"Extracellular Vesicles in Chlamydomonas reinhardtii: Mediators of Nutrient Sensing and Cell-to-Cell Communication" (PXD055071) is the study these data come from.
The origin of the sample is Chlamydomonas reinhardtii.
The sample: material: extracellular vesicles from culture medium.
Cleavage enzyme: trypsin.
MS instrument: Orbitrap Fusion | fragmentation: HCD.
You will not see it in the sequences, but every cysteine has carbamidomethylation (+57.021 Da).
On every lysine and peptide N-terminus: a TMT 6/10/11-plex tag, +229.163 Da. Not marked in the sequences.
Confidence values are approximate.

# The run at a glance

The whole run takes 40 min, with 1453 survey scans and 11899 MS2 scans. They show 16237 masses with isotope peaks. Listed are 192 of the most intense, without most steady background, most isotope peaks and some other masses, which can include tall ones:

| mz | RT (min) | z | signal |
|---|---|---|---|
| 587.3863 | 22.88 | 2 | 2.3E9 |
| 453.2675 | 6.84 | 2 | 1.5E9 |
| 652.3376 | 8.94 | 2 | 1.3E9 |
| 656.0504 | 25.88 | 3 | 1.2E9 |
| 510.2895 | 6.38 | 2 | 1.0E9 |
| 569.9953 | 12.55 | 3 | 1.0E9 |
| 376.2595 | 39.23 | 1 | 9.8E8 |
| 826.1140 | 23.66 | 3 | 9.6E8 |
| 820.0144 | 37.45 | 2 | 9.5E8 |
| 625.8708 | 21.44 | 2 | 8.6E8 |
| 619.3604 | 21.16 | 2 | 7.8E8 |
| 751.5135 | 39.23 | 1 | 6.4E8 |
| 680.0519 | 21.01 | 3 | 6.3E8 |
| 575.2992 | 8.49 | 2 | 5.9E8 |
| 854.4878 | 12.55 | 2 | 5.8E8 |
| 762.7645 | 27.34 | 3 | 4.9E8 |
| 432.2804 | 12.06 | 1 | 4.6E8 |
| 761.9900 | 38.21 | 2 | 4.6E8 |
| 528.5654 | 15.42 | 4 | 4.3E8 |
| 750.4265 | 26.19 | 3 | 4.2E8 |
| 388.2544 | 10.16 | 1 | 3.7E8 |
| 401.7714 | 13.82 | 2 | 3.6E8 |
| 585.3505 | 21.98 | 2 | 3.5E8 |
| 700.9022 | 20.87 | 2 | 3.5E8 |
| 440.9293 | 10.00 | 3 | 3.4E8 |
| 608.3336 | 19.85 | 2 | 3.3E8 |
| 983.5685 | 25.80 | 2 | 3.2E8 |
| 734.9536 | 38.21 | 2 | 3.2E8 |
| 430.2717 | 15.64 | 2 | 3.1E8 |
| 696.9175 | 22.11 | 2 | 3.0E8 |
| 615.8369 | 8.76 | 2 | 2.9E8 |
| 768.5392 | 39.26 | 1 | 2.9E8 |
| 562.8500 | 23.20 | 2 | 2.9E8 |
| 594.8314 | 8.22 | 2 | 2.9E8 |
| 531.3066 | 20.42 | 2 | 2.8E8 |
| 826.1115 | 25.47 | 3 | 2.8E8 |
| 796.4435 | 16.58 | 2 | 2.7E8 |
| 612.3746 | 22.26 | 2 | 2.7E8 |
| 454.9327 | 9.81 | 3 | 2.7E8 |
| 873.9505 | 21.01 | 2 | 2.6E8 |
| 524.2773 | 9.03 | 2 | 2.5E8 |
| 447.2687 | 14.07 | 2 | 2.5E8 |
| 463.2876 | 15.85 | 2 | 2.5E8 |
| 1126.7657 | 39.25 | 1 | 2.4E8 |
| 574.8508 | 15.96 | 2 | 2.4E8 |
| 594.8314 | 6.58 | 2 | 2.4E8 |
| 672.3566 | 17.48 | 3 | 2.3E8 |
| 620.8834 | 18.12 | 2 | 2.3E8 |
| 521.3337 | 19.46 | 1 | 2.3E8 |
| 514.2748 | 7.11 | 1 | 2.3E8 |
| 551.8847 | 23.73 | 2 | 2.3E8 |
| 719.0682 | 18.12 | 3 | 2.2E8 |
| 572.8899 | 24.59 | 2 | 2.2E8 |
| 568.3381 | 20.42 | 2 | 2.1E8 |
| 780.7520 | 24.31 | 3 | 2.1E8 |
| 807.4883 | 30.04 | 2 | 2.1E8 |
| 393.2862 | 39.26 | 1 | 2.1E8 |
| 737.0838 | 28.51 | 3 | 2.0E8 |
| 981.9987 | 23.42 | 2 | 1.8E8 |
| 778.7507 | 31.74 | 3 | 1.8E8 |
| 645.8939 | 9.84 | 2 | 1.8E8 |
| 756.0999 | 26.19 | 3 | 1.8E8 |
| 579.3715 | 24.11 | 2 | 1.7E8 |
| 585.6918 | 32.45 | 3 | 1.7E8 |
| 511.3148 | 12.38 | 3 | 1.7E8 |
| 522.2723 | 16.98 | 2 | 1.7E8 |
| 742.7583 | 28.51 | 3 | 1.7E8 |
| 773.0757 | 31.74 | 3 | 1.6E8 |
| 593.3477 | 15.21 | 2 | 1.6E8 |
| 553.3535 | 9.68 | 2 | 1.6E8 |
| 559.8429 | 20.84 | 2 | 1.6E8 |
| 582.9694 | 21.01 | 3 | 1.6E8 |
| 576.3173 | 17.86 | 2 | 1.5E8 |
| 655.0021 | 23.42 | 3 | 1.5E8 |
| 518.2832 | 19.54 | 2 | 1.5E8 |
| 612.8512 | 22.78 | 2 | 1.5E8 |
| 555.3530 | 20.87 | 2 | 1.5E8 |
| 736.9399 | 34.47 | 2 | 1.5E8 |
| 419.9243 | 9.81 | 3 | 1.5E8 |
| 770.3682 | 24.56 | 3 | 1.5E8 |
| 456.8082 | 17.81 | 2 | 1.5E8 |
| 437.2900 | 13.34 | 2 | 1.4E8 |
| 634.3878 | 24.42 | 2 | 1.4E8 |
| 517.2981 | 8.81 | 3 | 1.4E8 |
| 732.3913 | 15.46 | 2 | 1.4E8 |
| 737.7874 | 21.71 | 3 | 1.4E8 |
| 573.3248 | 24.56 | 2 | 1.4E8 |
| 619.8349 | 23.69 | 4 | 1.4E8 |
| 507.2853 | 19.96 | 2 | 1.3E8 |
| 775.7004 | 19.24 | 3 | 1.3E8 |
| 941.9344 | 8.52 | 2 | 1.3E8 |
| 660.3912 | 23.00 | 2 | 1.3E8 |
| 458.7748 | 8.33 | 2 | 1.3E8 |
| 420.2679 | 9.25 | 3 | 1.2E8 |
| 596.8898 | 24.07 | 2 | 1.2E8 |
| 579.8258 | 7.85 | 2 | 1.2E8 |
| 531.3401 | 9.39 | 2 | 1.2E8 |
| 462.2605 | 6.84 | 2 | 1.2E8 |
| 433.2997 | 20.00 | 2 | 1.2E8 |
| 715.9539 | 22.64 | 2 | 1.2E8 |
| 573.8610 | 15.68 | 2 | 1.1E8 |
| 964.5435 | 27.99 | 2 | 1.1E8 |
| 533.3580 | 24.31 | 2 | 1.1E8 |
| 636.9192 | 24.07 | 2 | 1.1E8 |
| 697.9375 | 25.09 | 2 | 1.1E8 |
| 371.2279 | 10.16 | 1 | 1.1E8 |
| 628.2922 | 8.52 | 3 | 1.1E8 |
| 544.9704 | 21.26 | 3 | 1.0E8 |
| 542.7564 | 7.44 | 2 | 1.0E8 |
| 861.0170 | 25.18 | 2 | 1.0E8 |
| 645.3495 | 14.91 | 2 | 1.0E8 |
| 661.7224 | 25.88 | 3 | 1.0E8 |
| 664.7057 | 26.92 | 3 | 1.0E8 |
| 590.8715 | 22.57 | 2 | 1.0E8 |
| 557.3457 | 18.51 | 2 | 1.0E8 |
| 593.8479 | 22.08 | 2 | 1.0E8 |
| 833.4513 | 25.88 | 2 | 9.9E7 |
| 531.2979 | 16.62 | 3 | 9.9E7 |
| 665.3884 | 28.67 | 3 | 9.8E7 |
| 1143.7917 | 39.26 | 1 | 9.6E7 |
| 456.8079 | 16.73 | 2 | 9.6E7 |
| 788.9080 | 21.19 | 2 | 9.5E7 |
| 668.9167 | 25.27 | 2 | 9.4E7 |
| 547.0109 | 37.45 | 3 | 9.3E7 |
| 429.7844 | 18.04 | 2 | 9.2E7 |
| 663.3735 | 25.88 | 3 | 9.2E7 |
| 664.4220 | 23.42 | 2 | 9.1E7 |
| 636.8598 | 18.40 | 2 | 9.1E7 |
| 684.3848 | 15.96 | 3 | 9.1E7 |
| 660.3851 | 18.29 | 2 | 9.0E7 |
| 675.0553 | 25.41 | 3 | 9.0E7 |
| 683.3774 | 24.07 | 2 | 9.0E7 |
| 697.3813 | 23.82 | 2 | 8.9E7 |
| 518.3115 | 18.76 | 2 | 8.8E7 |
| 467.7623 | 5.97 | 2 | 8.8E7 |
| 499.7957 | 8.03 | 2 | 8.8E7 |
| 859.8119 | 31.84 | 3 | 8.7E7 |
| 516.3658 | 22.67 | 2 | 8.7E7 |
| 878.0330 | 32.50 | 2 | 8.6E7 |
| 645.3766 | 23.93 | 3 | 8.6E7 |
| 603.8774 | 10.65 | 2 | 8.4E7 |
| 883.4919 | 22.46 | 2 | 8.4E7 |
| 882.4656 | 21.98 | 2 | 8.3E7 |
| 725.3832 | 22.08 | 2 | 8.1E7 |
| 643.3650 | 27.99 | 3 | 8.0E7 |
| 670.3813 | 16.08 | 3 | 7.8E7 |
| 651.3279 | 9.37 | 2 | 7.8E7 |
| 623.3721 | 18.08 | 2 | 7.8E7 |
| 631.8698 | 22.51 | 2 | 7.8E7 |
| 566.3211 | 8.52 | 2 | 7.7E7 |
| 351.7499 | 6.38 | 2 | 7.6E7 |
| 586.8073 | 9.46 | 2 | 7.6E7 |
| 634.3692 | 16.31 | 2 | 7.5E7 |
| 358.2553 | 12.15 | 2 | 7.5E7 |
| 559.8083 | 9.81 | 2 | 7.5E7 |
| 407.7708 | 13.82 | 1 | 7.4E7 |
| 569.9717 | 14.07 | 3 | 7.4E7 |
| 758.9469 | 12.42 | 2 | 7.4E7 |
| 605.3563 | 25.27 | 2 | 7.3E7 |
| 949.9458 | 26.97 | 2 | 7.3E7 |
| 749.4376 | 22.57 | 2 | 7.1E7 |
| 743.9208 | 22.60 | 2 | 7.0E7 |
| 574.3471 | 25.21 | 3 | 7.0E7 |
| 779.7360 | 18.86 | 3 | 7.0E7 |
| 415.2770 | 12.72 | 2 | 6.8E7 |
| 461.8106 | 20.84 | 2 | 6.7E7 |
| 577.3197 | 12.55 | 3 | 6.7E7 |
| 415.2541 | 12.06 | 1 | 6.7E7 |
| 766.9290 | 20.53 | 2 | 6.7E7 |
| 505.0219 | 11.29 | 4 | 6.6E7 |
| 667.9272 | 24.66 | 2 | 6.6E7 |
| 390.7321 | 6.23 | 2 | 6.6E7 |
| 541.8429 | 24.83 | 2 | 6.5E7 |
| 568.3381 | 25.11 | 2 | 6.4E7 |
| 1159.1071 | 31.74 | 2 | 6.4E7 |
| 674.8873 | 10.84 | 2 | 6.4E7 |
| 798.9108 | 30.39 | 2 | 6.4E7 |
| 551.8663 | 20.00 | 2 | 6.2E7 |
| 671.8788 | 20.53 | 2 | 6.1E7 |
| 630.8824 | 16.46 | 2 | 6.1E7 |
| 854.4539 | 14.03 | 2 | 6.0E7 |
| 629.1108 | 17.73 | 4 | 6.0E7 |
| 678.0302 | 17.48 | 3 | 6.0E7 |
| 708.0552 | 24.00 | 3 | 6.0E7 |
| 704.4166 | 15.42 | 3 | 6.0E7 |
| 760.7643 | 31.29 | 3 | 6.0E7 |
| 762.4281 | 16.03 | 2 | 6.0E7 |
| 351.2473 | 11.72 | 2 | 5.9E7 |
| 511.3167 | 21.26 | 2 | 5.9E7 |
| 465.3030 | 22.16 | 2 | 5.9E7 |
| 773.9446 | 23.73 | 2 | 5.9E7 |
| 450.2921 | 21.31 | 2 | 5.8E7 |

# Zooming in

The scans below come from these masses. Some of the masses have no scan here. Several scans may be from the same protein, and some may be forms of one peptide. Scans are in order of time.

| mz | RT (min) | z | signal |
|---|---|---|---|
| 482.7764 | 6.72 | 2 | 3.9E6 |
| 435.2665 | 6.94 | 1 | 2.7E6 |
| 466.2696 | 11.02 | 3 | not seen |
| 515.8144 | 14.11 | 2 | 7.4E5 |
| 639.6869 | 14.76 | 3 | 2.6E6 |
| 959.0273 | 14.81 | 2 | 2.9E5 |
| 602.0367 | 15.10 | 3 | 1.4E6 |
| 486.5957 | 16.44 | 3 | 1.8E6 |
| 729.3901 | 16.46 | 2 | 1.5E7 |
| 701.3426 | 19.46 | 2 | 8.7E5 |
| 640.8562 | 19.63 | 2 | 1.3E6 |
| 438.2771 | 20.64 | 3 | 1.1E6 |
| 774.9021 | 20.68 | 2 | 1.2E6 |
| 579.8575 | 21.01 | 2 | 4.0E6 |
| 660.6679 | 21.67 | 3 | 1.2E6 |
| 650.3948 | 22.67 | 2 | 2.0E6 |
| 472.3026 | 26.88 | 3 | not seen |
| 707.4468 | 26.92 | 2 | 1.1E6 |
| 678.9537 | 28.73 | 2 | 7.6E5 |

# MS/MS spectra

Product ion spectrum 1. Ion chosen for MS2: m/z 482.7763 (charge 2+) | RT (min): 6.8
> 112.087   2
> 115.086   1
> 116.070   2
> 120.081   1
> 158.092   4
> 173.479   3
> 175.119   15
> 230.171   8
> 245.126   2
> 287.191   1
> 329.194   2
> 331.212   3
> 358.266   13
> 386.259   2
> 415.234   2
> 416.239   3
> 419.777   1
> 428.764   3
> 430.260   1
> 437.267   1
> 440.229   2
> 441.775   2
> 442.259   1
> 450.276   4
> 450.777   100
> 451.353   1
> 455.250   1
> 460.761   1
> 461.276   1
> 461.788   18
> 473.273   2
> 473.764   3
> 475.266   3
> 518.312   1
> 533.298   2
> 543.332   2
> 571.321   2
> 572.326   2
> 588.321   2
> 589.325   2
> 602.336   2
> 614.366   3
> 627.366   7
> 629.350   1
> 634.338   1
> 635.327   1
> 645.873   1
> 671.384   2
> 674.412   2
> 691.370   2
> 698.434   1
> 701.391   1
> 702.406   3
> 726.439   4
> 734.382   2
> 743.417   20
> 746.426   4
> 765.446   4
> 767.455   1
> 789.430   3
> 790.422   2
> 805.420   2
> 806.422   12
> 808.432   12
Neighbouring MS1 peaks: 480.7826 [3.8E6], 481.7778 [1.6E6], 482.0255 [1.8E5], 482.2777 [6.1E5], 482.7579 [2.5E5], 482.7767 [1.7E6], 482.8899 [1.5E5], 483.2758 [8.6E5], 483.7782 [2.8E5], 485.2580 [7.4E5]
Candidate sequences:
  GVM(ox)TGVR: 99%
Ion assignments:
112.087,R-NH3 immonium
158.092,y1-NH3
175.119,y1
230.171,intact tag
287.191,b1
331.212,y3
358.266,a2
386.259,b2
415.234,y4-NH3
450.777,prec-CH4SO++
473.764,prec-H2O++
533.298,b3
614.366,y6-CH4SO
627.366,b5-CH4SO
634.338,b4
691.370,b5
726.439,b6-CH4SO
790.422,b6

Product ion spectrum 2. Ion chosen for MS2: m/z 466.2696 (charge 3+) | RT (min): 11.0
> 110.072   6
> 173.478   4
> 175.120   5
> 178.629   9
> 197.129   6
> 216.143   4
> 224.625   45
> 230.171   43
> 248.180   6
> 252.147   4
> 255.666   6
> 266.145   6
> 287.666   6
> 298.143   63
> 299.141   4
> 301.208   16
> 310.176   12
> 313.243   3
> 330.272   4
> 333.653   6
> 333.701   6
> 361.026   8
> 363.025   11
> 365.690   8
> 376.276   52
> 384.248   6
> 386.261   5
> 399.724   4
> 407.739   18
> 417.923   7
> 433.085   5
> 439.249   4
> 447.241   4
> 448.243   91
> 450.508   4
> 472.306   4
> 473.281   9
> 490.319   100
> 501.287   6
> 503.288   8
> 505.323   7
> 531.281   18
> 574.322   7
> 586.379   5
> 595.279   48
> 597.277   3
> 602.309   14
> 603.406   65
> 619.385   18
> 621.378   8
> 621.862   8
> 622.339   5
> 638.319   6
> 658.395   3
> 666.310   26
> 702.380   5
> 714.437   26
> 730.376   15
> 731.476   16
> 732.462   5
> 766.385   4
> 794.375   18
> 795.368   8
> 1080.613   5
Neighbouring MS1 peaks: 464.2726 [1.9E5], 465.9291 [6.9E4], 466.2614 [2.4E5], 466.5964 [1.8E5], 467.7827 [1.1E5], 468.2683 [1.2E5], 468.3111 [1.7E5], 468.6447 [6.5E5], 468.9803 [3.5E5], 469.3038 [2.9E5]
Candidate sequences:
  SMM(ox)ALIEK: 65%
Ion assignments:
230.171,intact tag
376.276,y1
448.243,b2
505.323,y2
531.281,b3-CH4SO
595.279,b3
638.319,a4
666.310,b4
731.476,y4
1080.613,y7

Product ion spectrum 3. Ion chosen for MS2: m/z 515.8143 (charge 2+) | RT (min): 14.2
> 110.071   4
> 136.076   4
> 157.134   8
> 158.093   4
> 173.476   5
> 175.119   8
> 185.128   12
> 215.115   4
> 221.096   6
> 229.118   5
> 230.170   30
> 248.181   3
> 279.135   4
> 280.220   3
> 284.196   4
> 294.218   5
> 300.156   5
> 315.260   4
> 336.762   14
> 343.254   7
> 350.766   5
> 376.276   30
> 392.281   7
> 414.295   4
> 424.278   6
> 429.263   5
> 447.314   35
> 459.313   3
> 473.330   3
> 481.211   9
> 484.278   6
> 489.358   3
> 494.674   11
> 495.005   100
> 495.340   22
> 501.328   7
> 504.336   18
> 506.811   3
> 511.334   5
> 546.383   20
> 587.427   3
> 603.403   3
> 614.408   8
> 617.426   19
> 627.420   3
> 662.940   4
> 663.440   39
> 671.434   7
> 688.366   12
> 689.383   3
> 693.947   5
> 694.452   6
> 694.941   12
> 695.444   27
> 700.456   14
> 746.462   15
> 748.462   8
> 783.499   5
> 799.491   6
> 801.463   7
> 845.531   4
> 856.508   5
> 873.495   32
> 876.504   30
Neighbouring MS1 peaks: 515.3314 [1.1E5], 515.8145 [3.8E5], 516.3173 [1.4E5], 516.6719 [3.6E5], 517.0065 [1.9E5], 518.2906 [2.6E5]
Candidate sequences:
  LASLGQGR: 90%
Ion assignments:
158.093,y1-NH3
175.119,y1
215.115,y2-NH3
230.170,intact tag
315.260,a1
343.254,b1
414.295,b2
473.330,a3
501.328,b3
506.811,prec-H2O++
614.408,b4
671.434,b5
688.366,y7
799.491,b6
856.508,b7

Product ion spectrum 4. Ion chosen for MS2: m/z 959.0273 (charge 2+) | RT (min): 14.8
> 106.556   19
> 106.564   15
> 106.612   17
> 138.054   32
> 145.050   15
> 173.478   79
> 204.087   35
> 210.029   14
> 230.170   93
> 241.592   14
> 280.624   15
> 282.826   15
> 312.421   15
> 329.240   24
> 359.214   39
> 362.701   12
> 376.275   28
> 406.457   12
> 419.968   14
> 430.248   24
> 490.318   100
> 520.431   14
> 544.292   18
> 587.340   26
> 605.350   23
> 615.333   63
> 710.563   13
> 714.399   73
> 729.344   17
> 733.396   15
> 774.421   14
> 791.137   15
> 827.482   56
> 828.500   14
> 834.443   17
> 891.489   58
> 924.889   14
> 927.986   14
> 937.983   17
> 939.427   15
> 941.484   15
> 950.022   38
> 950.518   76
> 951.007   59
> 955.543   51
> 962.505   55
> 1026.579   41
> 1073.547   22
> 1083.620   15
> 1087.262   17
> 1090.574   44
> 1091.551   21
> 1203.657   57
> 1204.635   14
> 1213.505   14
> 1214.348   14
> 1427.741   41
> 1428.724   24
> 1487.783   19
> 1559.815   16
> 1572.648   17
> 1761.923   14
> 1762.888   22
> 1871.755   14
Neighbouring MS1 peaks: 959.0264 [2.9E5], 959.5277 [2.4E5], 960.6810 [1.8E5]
Candidate sequences:
  EAGGAVLQAGTQDNK: 99%
Ion assignments:
230.170,intact tag
359.214,b1
376.275,y1
430.248,b2
490.318,y2
544.292,b4
587.340,y3-H2O
605.350,y3
615.333,b5
714.399,b6
733.396,y4
827.482,b7
834.443,y5
891.489,y6
950.022,prec-H2O++
950.518,prec-NH3++
955.543,b8
962.505,y7
1026.579,b9
1073.547,y8-NH3
1083.620,b10
1090.574,y8
1203.657,y9
1427.741,b13
1487.783,y13

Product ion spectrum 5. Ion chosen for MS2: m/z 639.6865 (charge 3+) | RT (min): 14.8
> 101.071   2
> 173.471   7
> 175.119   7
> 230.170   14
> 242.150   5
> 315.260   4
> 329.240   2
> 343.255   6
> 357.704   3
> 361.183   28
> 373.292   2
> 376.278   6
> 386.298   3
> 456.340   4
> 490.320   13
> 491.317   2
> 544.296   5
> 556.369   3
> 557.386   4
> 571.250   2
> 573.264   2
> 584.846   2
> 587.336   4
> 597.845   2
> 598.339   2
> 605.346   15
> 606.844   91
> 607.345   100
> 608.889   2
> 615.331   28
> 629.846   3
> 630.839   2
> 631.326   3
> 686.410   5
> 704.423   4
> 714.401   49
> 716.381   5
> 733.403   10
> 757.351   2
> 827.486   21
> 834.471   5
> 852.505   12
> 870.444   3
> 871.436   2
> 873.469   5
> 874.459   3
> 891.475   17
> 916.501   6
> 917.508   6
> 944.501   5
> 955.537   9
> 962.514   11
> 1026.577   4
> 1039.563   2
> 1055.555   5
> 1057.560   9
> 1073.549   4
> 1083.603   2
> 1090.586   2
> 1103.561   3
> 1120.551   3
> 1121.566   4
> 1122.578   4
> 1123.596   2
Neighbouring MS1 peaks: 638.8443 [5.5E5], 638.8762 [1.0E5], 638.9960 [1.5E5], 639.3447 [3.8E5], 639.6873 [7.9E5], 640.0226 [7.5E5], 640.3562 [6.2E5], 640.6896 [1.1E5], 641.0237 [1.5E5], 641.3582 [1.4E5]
The same neutral mass as scan 4, in a different charge state and at about the same time. Recurring here: that scan's b9, b10, y1, y2, y3, y4, y6 and y7.
Candidate sequences:
  EAGGAVLQAGTQDNK: 99%
Ion assignments:
101.071,Q immonium
230.170,intact tag
376.278,y1
490.320,y2
544.296,b4
587.336,y3-H2O
605.346,y3
615.331,b5
686.410,a6
714.401,b6
716.381,y4-NH3
733.403,y4
827.486,b7
873.469,y6-H2O
874.459,y6-NH3
891.475,y6
944.501,y7-H2O
955.537,b8
962.514,y7
1026.577,b9
1073.549,y8-NH3
1083.603,b10

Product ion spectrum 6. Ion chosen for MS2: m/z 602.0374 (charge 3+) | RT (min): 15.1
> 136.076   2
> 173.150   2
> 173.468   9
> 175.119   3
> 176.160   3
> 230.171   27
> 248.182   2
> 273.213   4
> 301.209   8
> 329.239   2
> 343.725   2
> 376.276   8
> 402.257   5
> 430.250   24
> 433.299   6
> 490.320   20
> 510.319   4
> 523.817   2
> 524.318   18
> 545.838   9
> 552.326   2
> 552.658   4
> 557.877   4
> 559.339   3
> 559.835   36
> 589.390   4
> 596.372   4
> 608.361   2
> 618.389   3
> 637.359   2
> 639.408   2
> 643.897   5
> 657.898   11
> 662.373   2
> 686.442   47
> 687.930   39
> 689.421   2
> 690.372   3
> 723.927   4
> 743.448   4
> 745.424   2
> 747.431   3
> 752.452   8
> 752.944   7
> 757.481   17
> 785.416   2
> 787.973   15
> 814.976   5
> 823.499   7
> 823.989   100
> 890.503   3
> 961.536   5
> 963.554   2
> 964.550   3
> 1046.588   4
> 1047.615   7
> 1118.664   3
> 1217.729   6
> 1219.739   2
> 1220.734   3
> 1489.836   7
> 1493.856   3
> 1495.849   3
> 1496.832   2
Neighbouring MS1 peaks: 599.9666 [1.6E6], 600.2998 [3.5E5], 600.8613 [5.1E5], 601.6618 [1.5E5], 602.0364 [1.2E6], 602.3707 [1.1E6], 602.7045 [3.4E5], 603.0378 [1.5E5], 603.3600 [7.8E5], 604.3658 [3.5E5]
Candidate sequences:
  AEPYKAPVGGK: 99%
Ion assignments:
136.076,Y immonium
230.171,intact tag
273.213,a1
301.209,b1
343.725,y5++
376.276,y1
402.257,a2
430.250,b2
433.299,y2
490.320,y3
524.318,b5++
557.877,y7++
559.835,b6++
589.390,y4
608.361,b7++
639.408,y8++
657.898,b8++
662.373,a4
686.442,y5
687.930,y9++
689.421,int. PYKA
690.372,b4
743.448,y10-H2O++
747.431,int. EPYK
752.452,y10++
757.481,y6
1118.664,b6

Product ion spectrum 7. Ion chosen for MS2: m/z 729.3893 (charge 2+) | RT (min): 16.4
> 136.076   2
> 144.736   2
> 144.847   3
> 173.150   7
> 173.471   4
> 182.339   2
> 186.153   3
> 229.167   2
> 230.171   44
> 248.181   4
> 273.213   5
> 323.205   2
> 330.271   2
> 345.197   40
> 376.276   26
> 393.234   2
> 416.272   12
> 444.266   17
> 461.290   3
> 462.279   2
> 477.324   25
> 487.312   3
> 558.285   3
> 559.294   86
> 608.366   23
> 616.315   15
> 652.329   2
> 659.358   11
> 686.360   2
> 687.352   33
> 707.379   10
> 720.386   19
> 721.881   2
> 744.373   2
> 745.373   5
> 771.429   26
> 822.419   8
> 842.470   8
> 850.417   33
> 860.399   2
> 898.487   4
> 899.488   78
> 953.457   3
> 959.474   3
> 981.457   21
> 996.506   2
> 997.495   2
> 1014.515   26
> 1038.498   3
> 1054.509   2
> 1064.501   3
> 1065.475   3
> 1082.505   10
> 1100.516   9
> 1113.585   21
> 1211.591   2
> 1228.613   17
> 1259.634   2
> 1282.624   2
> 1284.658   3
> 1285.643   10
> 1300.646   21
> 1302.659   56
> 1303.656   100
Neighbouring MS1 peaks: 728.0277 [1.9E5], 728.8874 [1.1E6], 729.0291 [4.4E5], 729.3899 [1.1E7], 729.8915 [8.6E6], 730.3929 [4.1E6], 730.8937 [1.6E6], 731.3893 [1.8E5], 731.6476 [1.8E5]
Candidate sequences:
  DVDGAYMTK: 99%
Ion assignments:
136.076,Y immonium
230.171,intact tag
345.197,b1
376.276,y1
416.272,a2
444.266,b2
477.324,y2
559.294,b3
608.366,y3
616.315,b4
659.358,a5
687.352,b5
720.386,prec-H2O++
771.429,y4
822.419,a6
842.470,y5
850.417,b6
899.488,y6
953.457,a7
981.457,b7
996.506,y7-H2O
997.495,y7-NH3
1014.515,y7
1054.509,a8
1064.501,b8-H2O
1082.505,b8
1113.585,y8

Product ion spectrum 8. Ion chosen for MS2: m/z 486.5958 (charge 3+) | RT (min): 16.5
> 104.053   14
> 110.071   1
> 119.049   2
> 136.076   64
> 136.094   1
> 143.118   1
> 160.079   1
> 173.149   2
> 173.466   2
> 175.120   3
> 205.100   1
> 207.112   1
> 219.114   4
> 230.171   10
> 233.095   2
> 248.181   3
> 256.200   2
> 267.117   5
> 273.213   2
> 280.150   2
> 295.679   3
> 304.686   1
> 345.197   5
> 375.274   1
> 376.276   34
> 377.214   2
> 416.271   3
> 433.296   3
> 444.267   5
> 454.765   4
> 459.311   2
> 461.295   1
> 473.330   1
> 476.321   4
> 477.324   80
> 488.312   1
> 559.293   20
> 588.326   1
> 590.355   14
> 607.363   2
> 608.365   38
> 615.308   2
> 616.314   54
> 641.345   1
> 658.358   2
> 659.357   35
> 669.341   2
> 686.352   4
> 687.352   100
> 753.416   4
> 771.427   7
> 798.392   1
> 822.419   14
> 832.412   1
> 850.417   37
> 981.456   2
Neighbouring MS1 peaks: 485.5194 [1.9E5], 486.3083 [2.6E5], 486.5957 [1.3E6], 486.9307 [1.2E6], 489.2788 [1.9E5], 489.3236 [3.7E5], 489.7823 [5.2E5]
The same neutral mass as scan 7, at another charge and at about the same time. Shared peaks include scan 7's b4, b5, b6, b7, y1, y2, y3 and y4.
Candidate sequences:
  DVDGAYMTK: 99%
Ion assignments:
104.053,M immonium
136.076,Y immonium
205.100,int. MT-CO
230.171,intact tag
233.095,int. MT
295.679,y3-H2O++
304.686,y3++
345.197,b1
376.276,y1
377.214,y4-H2O++
416.271,a2
444.267,b2
459.311,y2-H2O
477.324,y2
559.293,b3
590.355,y3-H2O
608.365,y3
616.314,b4
659.357,a5
669.341,b5-H2O
687.352,b5
753.416,y4-H2O
771.427,y4
822.419,a6
832.412,b6-H2O
850.417,b6
981.456,b7

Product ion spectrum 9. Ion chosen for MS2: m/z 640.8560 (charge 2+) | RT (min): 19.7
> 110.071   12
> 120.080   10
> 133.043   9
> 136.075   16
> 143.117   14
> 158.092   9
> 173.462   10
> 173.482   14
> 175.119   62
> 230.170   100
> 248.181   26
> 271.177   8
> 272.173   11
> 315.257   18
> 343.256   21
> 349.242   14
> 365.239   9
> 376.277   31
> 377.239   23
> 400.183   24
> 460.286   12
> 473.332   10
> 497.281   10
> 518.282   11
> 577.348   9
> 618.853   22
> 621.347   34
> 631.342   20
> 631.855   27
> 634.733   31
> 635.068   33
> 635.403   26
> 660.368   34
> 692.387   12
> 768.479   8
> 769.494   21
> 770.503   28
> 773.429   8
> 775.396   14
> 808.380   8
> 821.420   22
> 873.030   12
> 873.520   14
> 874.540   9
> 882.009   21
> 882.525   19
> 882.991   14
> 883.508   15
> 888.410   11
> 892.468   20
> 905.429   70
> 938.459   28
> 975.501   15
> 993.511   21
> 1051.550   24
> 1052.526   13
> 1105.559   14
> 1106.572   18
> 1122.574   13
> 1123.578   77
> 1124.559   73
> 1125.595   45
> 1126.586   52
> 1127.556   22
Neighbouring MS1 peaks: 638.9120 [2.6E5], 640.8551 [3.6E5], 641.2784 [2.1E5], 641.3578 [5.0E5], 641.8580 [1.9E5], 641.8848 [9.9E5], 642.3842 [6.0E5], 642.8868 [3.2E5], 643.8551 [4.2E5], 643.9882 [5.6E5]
Candidate sequences:
  LYDAEATLR: 99%
Ion assignments:
136.075,Y immonium
158.092,y1-NH3
175.119,y1
230.170,intact tag
271.177,y2-NH3
315.257,a1
343.256,b1
460.286,y4
621.347,b3
631.855,prec-H2O++
660.368,y6
692.387,b4
775.396,y7
821.420,b5
892.468,b6
938.459,y8
975.501,b7-H2O
993.511,b7

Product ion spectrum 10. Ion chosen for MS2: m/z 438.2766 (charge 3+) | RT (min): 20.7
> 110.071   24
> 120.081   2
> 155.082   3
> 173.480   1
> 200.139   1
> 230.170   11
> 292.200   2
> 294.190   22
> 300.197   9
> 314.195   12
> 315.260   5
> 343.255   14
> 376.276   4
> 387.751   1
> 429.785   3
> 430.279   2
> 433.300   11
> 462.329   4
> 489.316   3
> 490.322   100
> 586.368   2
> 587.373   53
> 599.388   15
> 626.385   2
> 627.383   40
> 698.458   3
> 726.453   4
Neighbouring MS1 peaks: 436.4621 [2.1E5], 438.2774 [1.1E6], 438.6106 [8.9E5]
Candidate sequences:
  IFHVPGGK: 99%
Ion assignments:
110.071,H immonium
120.081,F immonium
155.082,int. PG
230.170,intact tag
294.190,y4++
314.195,b3++
315.260,a1
343.255,b1
376.276,y1
433.300,y2
462.329,a2
490.322,b2
587.373,y4
599.388,a3
627.383,b3
698.458,a4
726.453,b4

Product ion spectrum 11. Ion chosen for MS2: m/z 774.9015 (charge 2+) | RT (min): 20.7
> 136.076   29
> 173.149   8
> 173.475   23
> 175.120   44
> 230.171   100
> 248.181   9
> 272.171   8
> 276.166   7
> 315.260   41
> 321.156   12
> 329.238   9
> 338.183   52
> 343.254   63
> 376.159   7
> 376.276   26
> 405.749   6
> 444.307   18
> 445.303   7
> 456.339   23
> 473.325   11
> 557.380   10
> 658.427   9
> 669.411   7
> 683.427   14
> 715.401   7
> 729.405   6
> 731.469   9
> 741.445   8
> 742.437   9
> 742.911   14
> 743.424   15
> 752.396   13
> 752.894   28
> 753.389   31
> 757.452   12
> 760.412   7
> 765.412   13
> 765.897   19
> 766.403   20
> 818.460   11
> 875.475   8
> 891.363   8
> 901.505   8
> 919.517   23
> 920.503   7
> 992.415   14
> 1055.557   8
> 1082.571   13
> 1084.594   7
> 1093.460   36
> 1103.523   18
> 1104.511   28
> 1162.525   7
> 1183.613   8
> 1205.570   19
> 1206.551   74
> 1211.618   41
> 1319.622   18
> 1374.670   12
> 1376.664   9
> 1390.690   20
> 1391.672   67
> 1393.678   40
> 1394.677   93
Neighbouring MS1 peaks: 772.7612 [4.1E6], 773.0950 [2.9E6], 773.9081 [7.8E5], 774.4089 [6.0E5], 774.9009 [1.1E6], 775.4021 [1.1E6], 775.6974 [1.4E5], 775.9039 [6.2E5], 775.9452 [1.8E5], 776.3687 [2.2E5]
Candidate sequences:
  ILTTCTYEYR: 99%
Ion assignments:
136.076,Y immonium
175.120,y1
230.171,intact tag
315.260,a1
321.156,y2-NH3
338.183,y2
343.254,b1
456.339,b2
557.380,b3
658.427,b4
765.897,prec-H2O++
766.403,prec-H2O++ isotope
818.460,b5
891.363,y6
901.505,b6-H2O
919.517,b6
992.415,y7
1082.571,b7
1093.460,y8
1206.551,y9
1211.618,b8
1374.670,b9

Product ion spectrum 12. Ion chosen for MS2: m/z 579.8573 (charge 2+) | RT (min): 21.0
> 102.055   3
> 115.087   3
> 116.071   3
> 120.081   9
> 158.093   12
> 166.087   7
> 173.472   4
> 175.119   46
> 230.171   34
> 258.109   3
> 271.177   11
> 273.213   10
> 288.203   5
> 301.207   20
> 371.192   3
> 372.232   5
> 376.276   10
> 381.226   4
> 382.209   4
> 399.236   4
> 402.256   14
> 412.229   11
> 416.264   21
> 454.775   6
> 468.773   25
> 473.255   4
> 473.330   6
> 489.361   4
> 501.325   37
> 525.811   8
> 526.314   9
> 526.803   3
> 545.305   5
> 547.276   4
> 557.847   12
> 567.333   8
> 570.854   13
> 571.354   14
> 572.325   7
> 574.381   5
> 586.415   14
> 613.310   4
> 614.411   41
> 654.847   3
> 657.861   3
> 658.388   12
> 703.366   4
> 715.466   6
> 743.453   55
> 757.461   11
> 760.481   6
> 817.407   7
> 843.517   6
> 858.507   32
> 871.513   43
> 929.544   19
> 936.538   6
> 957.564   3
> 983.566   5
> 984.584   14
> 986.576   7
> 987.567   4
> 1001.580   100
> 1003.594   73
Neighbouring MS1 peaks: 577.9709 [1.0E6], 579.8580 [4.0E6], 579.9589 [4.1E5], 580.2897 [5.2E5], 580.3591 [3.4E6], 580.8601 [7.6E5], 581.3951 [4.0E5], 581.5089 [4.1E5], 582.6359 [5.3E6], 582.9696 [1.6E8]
Candidate sequences:
  ATVLEQLR: 99%
Ion assignments:
102.055,E immonium
158.093,y1-NH3
175.119,y1
230.171,intact tag
258.109,int. EQ
271.177,y2-NH3
273.213,a1
288.203,y2
301.207,b1
371.192,int. LEQ
399.236,y3-NH3
402.256,b2
416.264,y3
473.330,a3
501.325,b3
545.305,y4
570.854,prec-H2O++
571.354,prec-H2O++ isotope
586.415,a4
614.411,b4
658.388,y5
743.453,b5
757.461,y6
843.517,a6
858.507,y7
871.513,b6

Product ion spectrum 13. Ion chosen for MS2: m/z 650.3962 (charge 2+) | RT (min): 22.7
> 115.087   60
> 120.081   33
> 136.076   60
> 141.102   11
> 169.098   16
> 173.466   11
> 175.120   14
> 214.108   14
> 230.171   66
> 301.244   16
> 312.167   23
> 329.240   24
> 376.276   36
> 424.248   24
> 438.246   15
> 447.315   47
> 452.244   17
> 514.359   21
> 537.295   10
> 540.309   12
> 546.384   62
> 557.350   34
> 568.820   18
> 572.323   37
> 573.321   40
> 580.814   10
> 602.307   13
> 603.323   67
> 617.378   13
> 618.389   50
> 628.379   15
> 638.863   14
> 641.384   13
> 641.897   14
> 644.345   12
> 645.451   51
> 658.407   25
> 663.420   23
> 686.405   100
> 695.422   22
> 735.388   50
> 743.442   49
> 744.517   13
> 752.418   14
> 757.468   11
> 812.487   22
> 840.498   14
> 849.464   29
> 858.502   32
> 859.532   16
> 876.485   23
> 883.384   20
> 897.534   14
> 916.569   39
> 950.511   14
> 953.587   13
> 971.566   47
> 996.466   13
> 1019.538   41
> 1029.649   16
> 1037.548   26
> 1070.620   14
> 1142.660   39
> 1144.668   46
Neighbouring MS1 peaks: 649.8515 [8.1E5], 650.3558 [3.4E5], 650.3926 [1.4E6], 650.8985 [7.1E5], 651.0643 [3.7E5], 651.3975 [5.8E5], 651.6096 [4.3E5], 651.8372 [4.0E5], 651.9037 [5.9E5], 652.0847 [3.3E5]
Candidate sequences:
  VIDTVTLPGR: 99%
Ion assignments:
175.120,y1
230.171,intact tag
301.244,a1
312.167,y3-NH3
329.240,b1
557.350,b3
641.384,prec-H2O++
658.407,b4
743.442,y7
757.468,b5
840.498,b6-H2O
858.502,b6
953.587,b7-H2O
971.566,y9

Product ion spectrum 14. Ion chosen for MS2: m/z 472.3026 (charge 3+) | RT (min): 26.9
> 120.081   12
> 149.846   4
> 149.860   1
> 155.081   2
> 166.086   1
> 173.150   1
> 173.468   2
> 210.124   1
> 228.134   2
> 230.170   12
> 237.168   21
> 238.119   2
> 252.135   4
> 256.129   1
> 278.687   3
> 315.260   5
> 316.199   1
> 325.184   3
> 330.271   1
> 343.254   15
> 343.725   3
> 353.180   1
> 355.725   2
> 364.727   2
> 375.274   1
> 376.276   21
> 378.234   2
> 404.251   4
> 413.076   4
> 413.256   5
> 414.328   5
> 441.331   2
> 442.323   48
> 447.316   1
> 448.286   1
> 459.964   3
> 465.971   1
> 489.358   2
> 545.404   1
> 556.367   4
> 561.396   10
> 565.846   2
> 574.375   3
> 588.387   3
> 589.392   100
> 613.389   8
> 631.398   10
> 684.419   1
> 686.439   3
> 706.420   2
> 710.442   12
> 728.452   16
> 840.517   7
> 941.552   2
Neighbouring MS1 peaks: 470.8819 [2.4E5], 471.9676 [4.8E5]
Candidate sequences:
  LVFPPGTPK selected as M+1: 99%
Ion assignments:
120.081,F immonium
155.081,int. PG
230.170,intact tag
237.168,y2++
238.119,int. PGT-H2O
252.135,int. PPG
256.129,int. PGT
278.687,y3-H2O++
315.260,a1
316.199,y4++
343.254,b1
353.180,int. PPGT
355.725,y5-H2O++
364.727,y5++
376.276,y1
404.251,y6-H2O++
413.256,y6++
414.328,a2
442.323,b2
556.367,y3-H2O
561.396,a3
574.375,y3
589.392,b3
613.389,y4-H2O
631.398,y4
686.439,b4
710.442,y5-H2O
728.452,y5
840.517,b6

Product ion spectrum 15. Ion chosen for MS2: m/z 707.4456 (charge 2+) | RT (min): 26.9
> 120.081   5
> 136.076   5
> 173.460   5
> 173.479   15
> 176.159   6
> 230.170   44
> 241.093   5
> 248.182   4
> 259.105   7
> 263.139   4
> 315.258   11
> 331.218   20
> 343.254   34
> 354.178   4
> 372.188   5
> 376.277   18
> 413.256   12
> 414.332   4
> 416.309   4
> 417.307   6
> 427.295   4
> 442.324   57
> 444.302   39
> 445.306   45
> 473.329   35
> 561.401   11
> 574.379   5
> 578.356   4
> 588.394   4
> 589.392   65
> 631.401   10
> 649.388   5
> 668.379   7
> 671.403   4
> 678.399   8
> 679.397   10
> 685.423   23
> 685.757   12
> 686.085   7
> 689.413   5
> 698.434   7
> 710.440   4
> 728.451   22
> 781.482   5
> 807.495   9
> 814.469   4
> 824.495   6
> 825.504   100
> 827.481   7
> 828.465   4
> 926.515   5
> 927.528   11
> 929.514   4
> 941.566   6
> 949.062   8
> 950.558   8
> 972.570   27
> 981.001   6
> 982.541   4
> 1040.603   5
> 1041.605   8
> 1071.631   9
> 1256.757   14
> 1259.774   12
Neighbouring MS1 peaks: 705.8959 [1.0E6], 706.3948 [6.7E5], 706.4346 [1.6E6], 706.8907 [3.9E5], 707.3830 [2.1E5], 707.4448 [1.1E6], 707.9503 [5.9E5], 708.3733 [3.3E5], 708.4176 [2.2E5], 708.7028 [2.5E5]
Candidate sequences:
  LVFPPGTPK: 99%
Ion assignments:
120.081,F immonium
230.170,intact tag
315.258,a1
343.254,b1
376.277,y1
413.256,y6++
414.332,a2
442.324,b2
473.329,y2
561.401,a3
574.379,y3
589.392,b3
631.401,y4
710.440,y5-H2O
728.451,y5
807.495,y6-H2O
825.504,y6
941.566,b7
972.570,y7

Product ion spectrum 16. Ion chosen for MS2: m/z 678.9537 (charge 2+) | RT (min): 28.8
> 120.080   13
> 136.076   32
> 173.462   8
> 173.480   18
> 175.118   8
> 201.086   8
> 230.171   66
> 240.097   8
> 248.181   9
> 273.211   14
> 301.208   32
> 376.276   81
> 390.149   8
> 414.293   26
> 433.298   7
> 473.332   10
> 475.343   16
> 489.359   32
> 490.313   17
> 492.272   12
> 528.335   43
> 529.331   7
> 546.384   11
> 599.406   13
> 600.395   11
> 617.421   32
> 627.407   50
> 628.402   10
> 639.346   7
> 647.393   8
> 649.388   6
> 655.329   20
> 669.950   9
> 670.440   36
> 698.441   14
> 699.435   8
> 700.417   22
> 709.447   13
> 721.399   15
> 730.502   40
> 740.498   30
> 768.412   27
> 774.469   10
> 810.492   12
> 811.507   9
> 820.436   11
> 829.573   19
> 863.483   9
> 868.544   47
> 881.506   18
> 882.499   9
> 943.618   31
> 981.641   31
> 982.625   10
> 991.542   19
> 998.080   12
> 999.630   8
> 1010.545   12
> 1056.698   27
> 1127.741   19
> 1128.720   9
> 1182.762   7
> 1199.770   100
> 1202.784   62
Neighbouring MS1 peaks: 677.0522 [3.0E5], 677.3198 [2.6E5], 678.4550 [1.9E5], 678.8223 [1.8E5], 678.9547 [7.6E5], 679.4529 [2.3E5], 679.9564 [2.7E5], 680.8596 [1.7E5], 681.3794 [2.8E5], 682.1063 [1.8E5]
Candidate sequences:
  ALNVLQIK: 99%
Ion assignments:
230.171,intact tag
273.211,a1
301.208,b1
376.276,y1
414.293,b2
489.359,y2
528.335,b3
599.406,y3-H2O
600.395,y3-NH3
617.421,y3
627.407,b4
669.950,prec-H2O++
670.440,prec-NH3++
730.502,y4
740.498,b5
829.573,y5
868.544,b6
943.618,y6
981.641,b7
1056.698,y7

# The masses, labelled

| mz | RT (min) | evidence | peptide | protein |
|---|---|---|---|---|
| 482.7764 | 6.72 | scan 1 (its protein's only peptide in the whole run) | GVM(ox)TGVR | DOMON domain-containing protein (A0A2K3DNU6) (rests on one peptide) |
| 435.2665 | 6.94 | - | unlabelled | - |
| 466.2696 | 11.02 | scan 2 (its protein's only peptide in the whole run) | SMM(ox)ALIEK (uncertain) | Peptidase M16 C-terminal domain-containing protein (A0A2K3D459), if the peptide is right (rests on one peptide) |
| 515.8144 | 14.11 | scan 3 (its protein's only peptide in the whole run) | LASLGQGR | Glutamate-rich WD repeat-containing protein 1 (A0A2K3CQJ9) (rests on one peptide) |
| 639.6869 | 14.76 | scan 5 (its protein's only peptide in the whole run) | EAGGAVLQAGTQDNK | 3'(2'),5'-bisphosphate nucleotidase 1 (A0A2K3DHQ7) (rests on one peptide) |
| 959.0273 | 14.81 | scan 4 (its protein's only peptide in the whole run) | EAGGAVLQAGTQDNK | 3'(2'),5'-bisphosphate nucleotidase 1 (A0A2K3DHQ7) (rests on one peptide) |
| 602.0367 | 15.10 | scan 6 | AEPYKAPVGGK | Protein kinase domain-containing protein (A0A2K3DDD0) |
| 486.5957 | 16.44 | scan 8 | DVDGAYMTK | KRT1 of Homo sapiens (or a close relative), a contaminant |
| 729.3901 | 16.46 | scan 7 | DVDGAYMTK | KRT1 of Homo sapiens (or a close relative), a contaminant |
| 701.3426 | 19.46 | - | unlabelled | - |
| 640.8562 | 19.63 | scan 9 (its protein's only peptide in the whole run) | LYDAEATLR | Glucosidase 2 subunit beta (A0A2K3CQK9) (rests on one peptide) |
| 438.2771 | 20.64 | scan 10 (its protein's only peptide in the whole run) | IFHVPGGK | TNase-like domain-containing protein (A0A2K3E7W0) (rests on one peptide) |
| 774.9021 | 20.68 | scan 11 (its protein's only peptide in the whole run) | ILTTCTYEYR | Pherophorin domain-containing protein (A0A2K3DEH6) (rests on one peptide) |
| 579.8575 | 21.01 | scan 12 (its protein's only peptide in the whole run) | ATVLEQLR | Uncharacterized protein (A0A2K3D3G3) (rests on one peptide) |
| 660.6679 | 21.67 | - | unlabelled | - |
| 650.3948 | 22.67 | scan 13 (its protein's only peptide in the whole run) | VIDTVTLPGR | Peptidase S8/S53 domain-containing protein (A0A2K3E088) (rests on one peptide) |
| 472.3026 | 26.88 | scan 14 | LVFPPGTPK selected as M+1 | Protein kinase domain-containing protein (A0A2K3DDD0) |
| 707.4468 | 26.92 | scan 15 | LVFPPGTPK | Protein kinase domain-containing protein (A0A2K3DDD0) |
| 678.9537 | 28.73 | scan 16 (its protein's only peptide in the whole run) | ALNVLQIK | Uncharacterized protein (A0A2K3DPN0) (rests on one peptide) |

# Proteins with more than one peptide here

- Scans 6, 14 and 15: 2 peptides of Protein kinase domain-containing protein (CHLRE_09g393650v5, A0A2K3DDD0). These scans cover residues 12-22 and 845-853 of its 894 residues.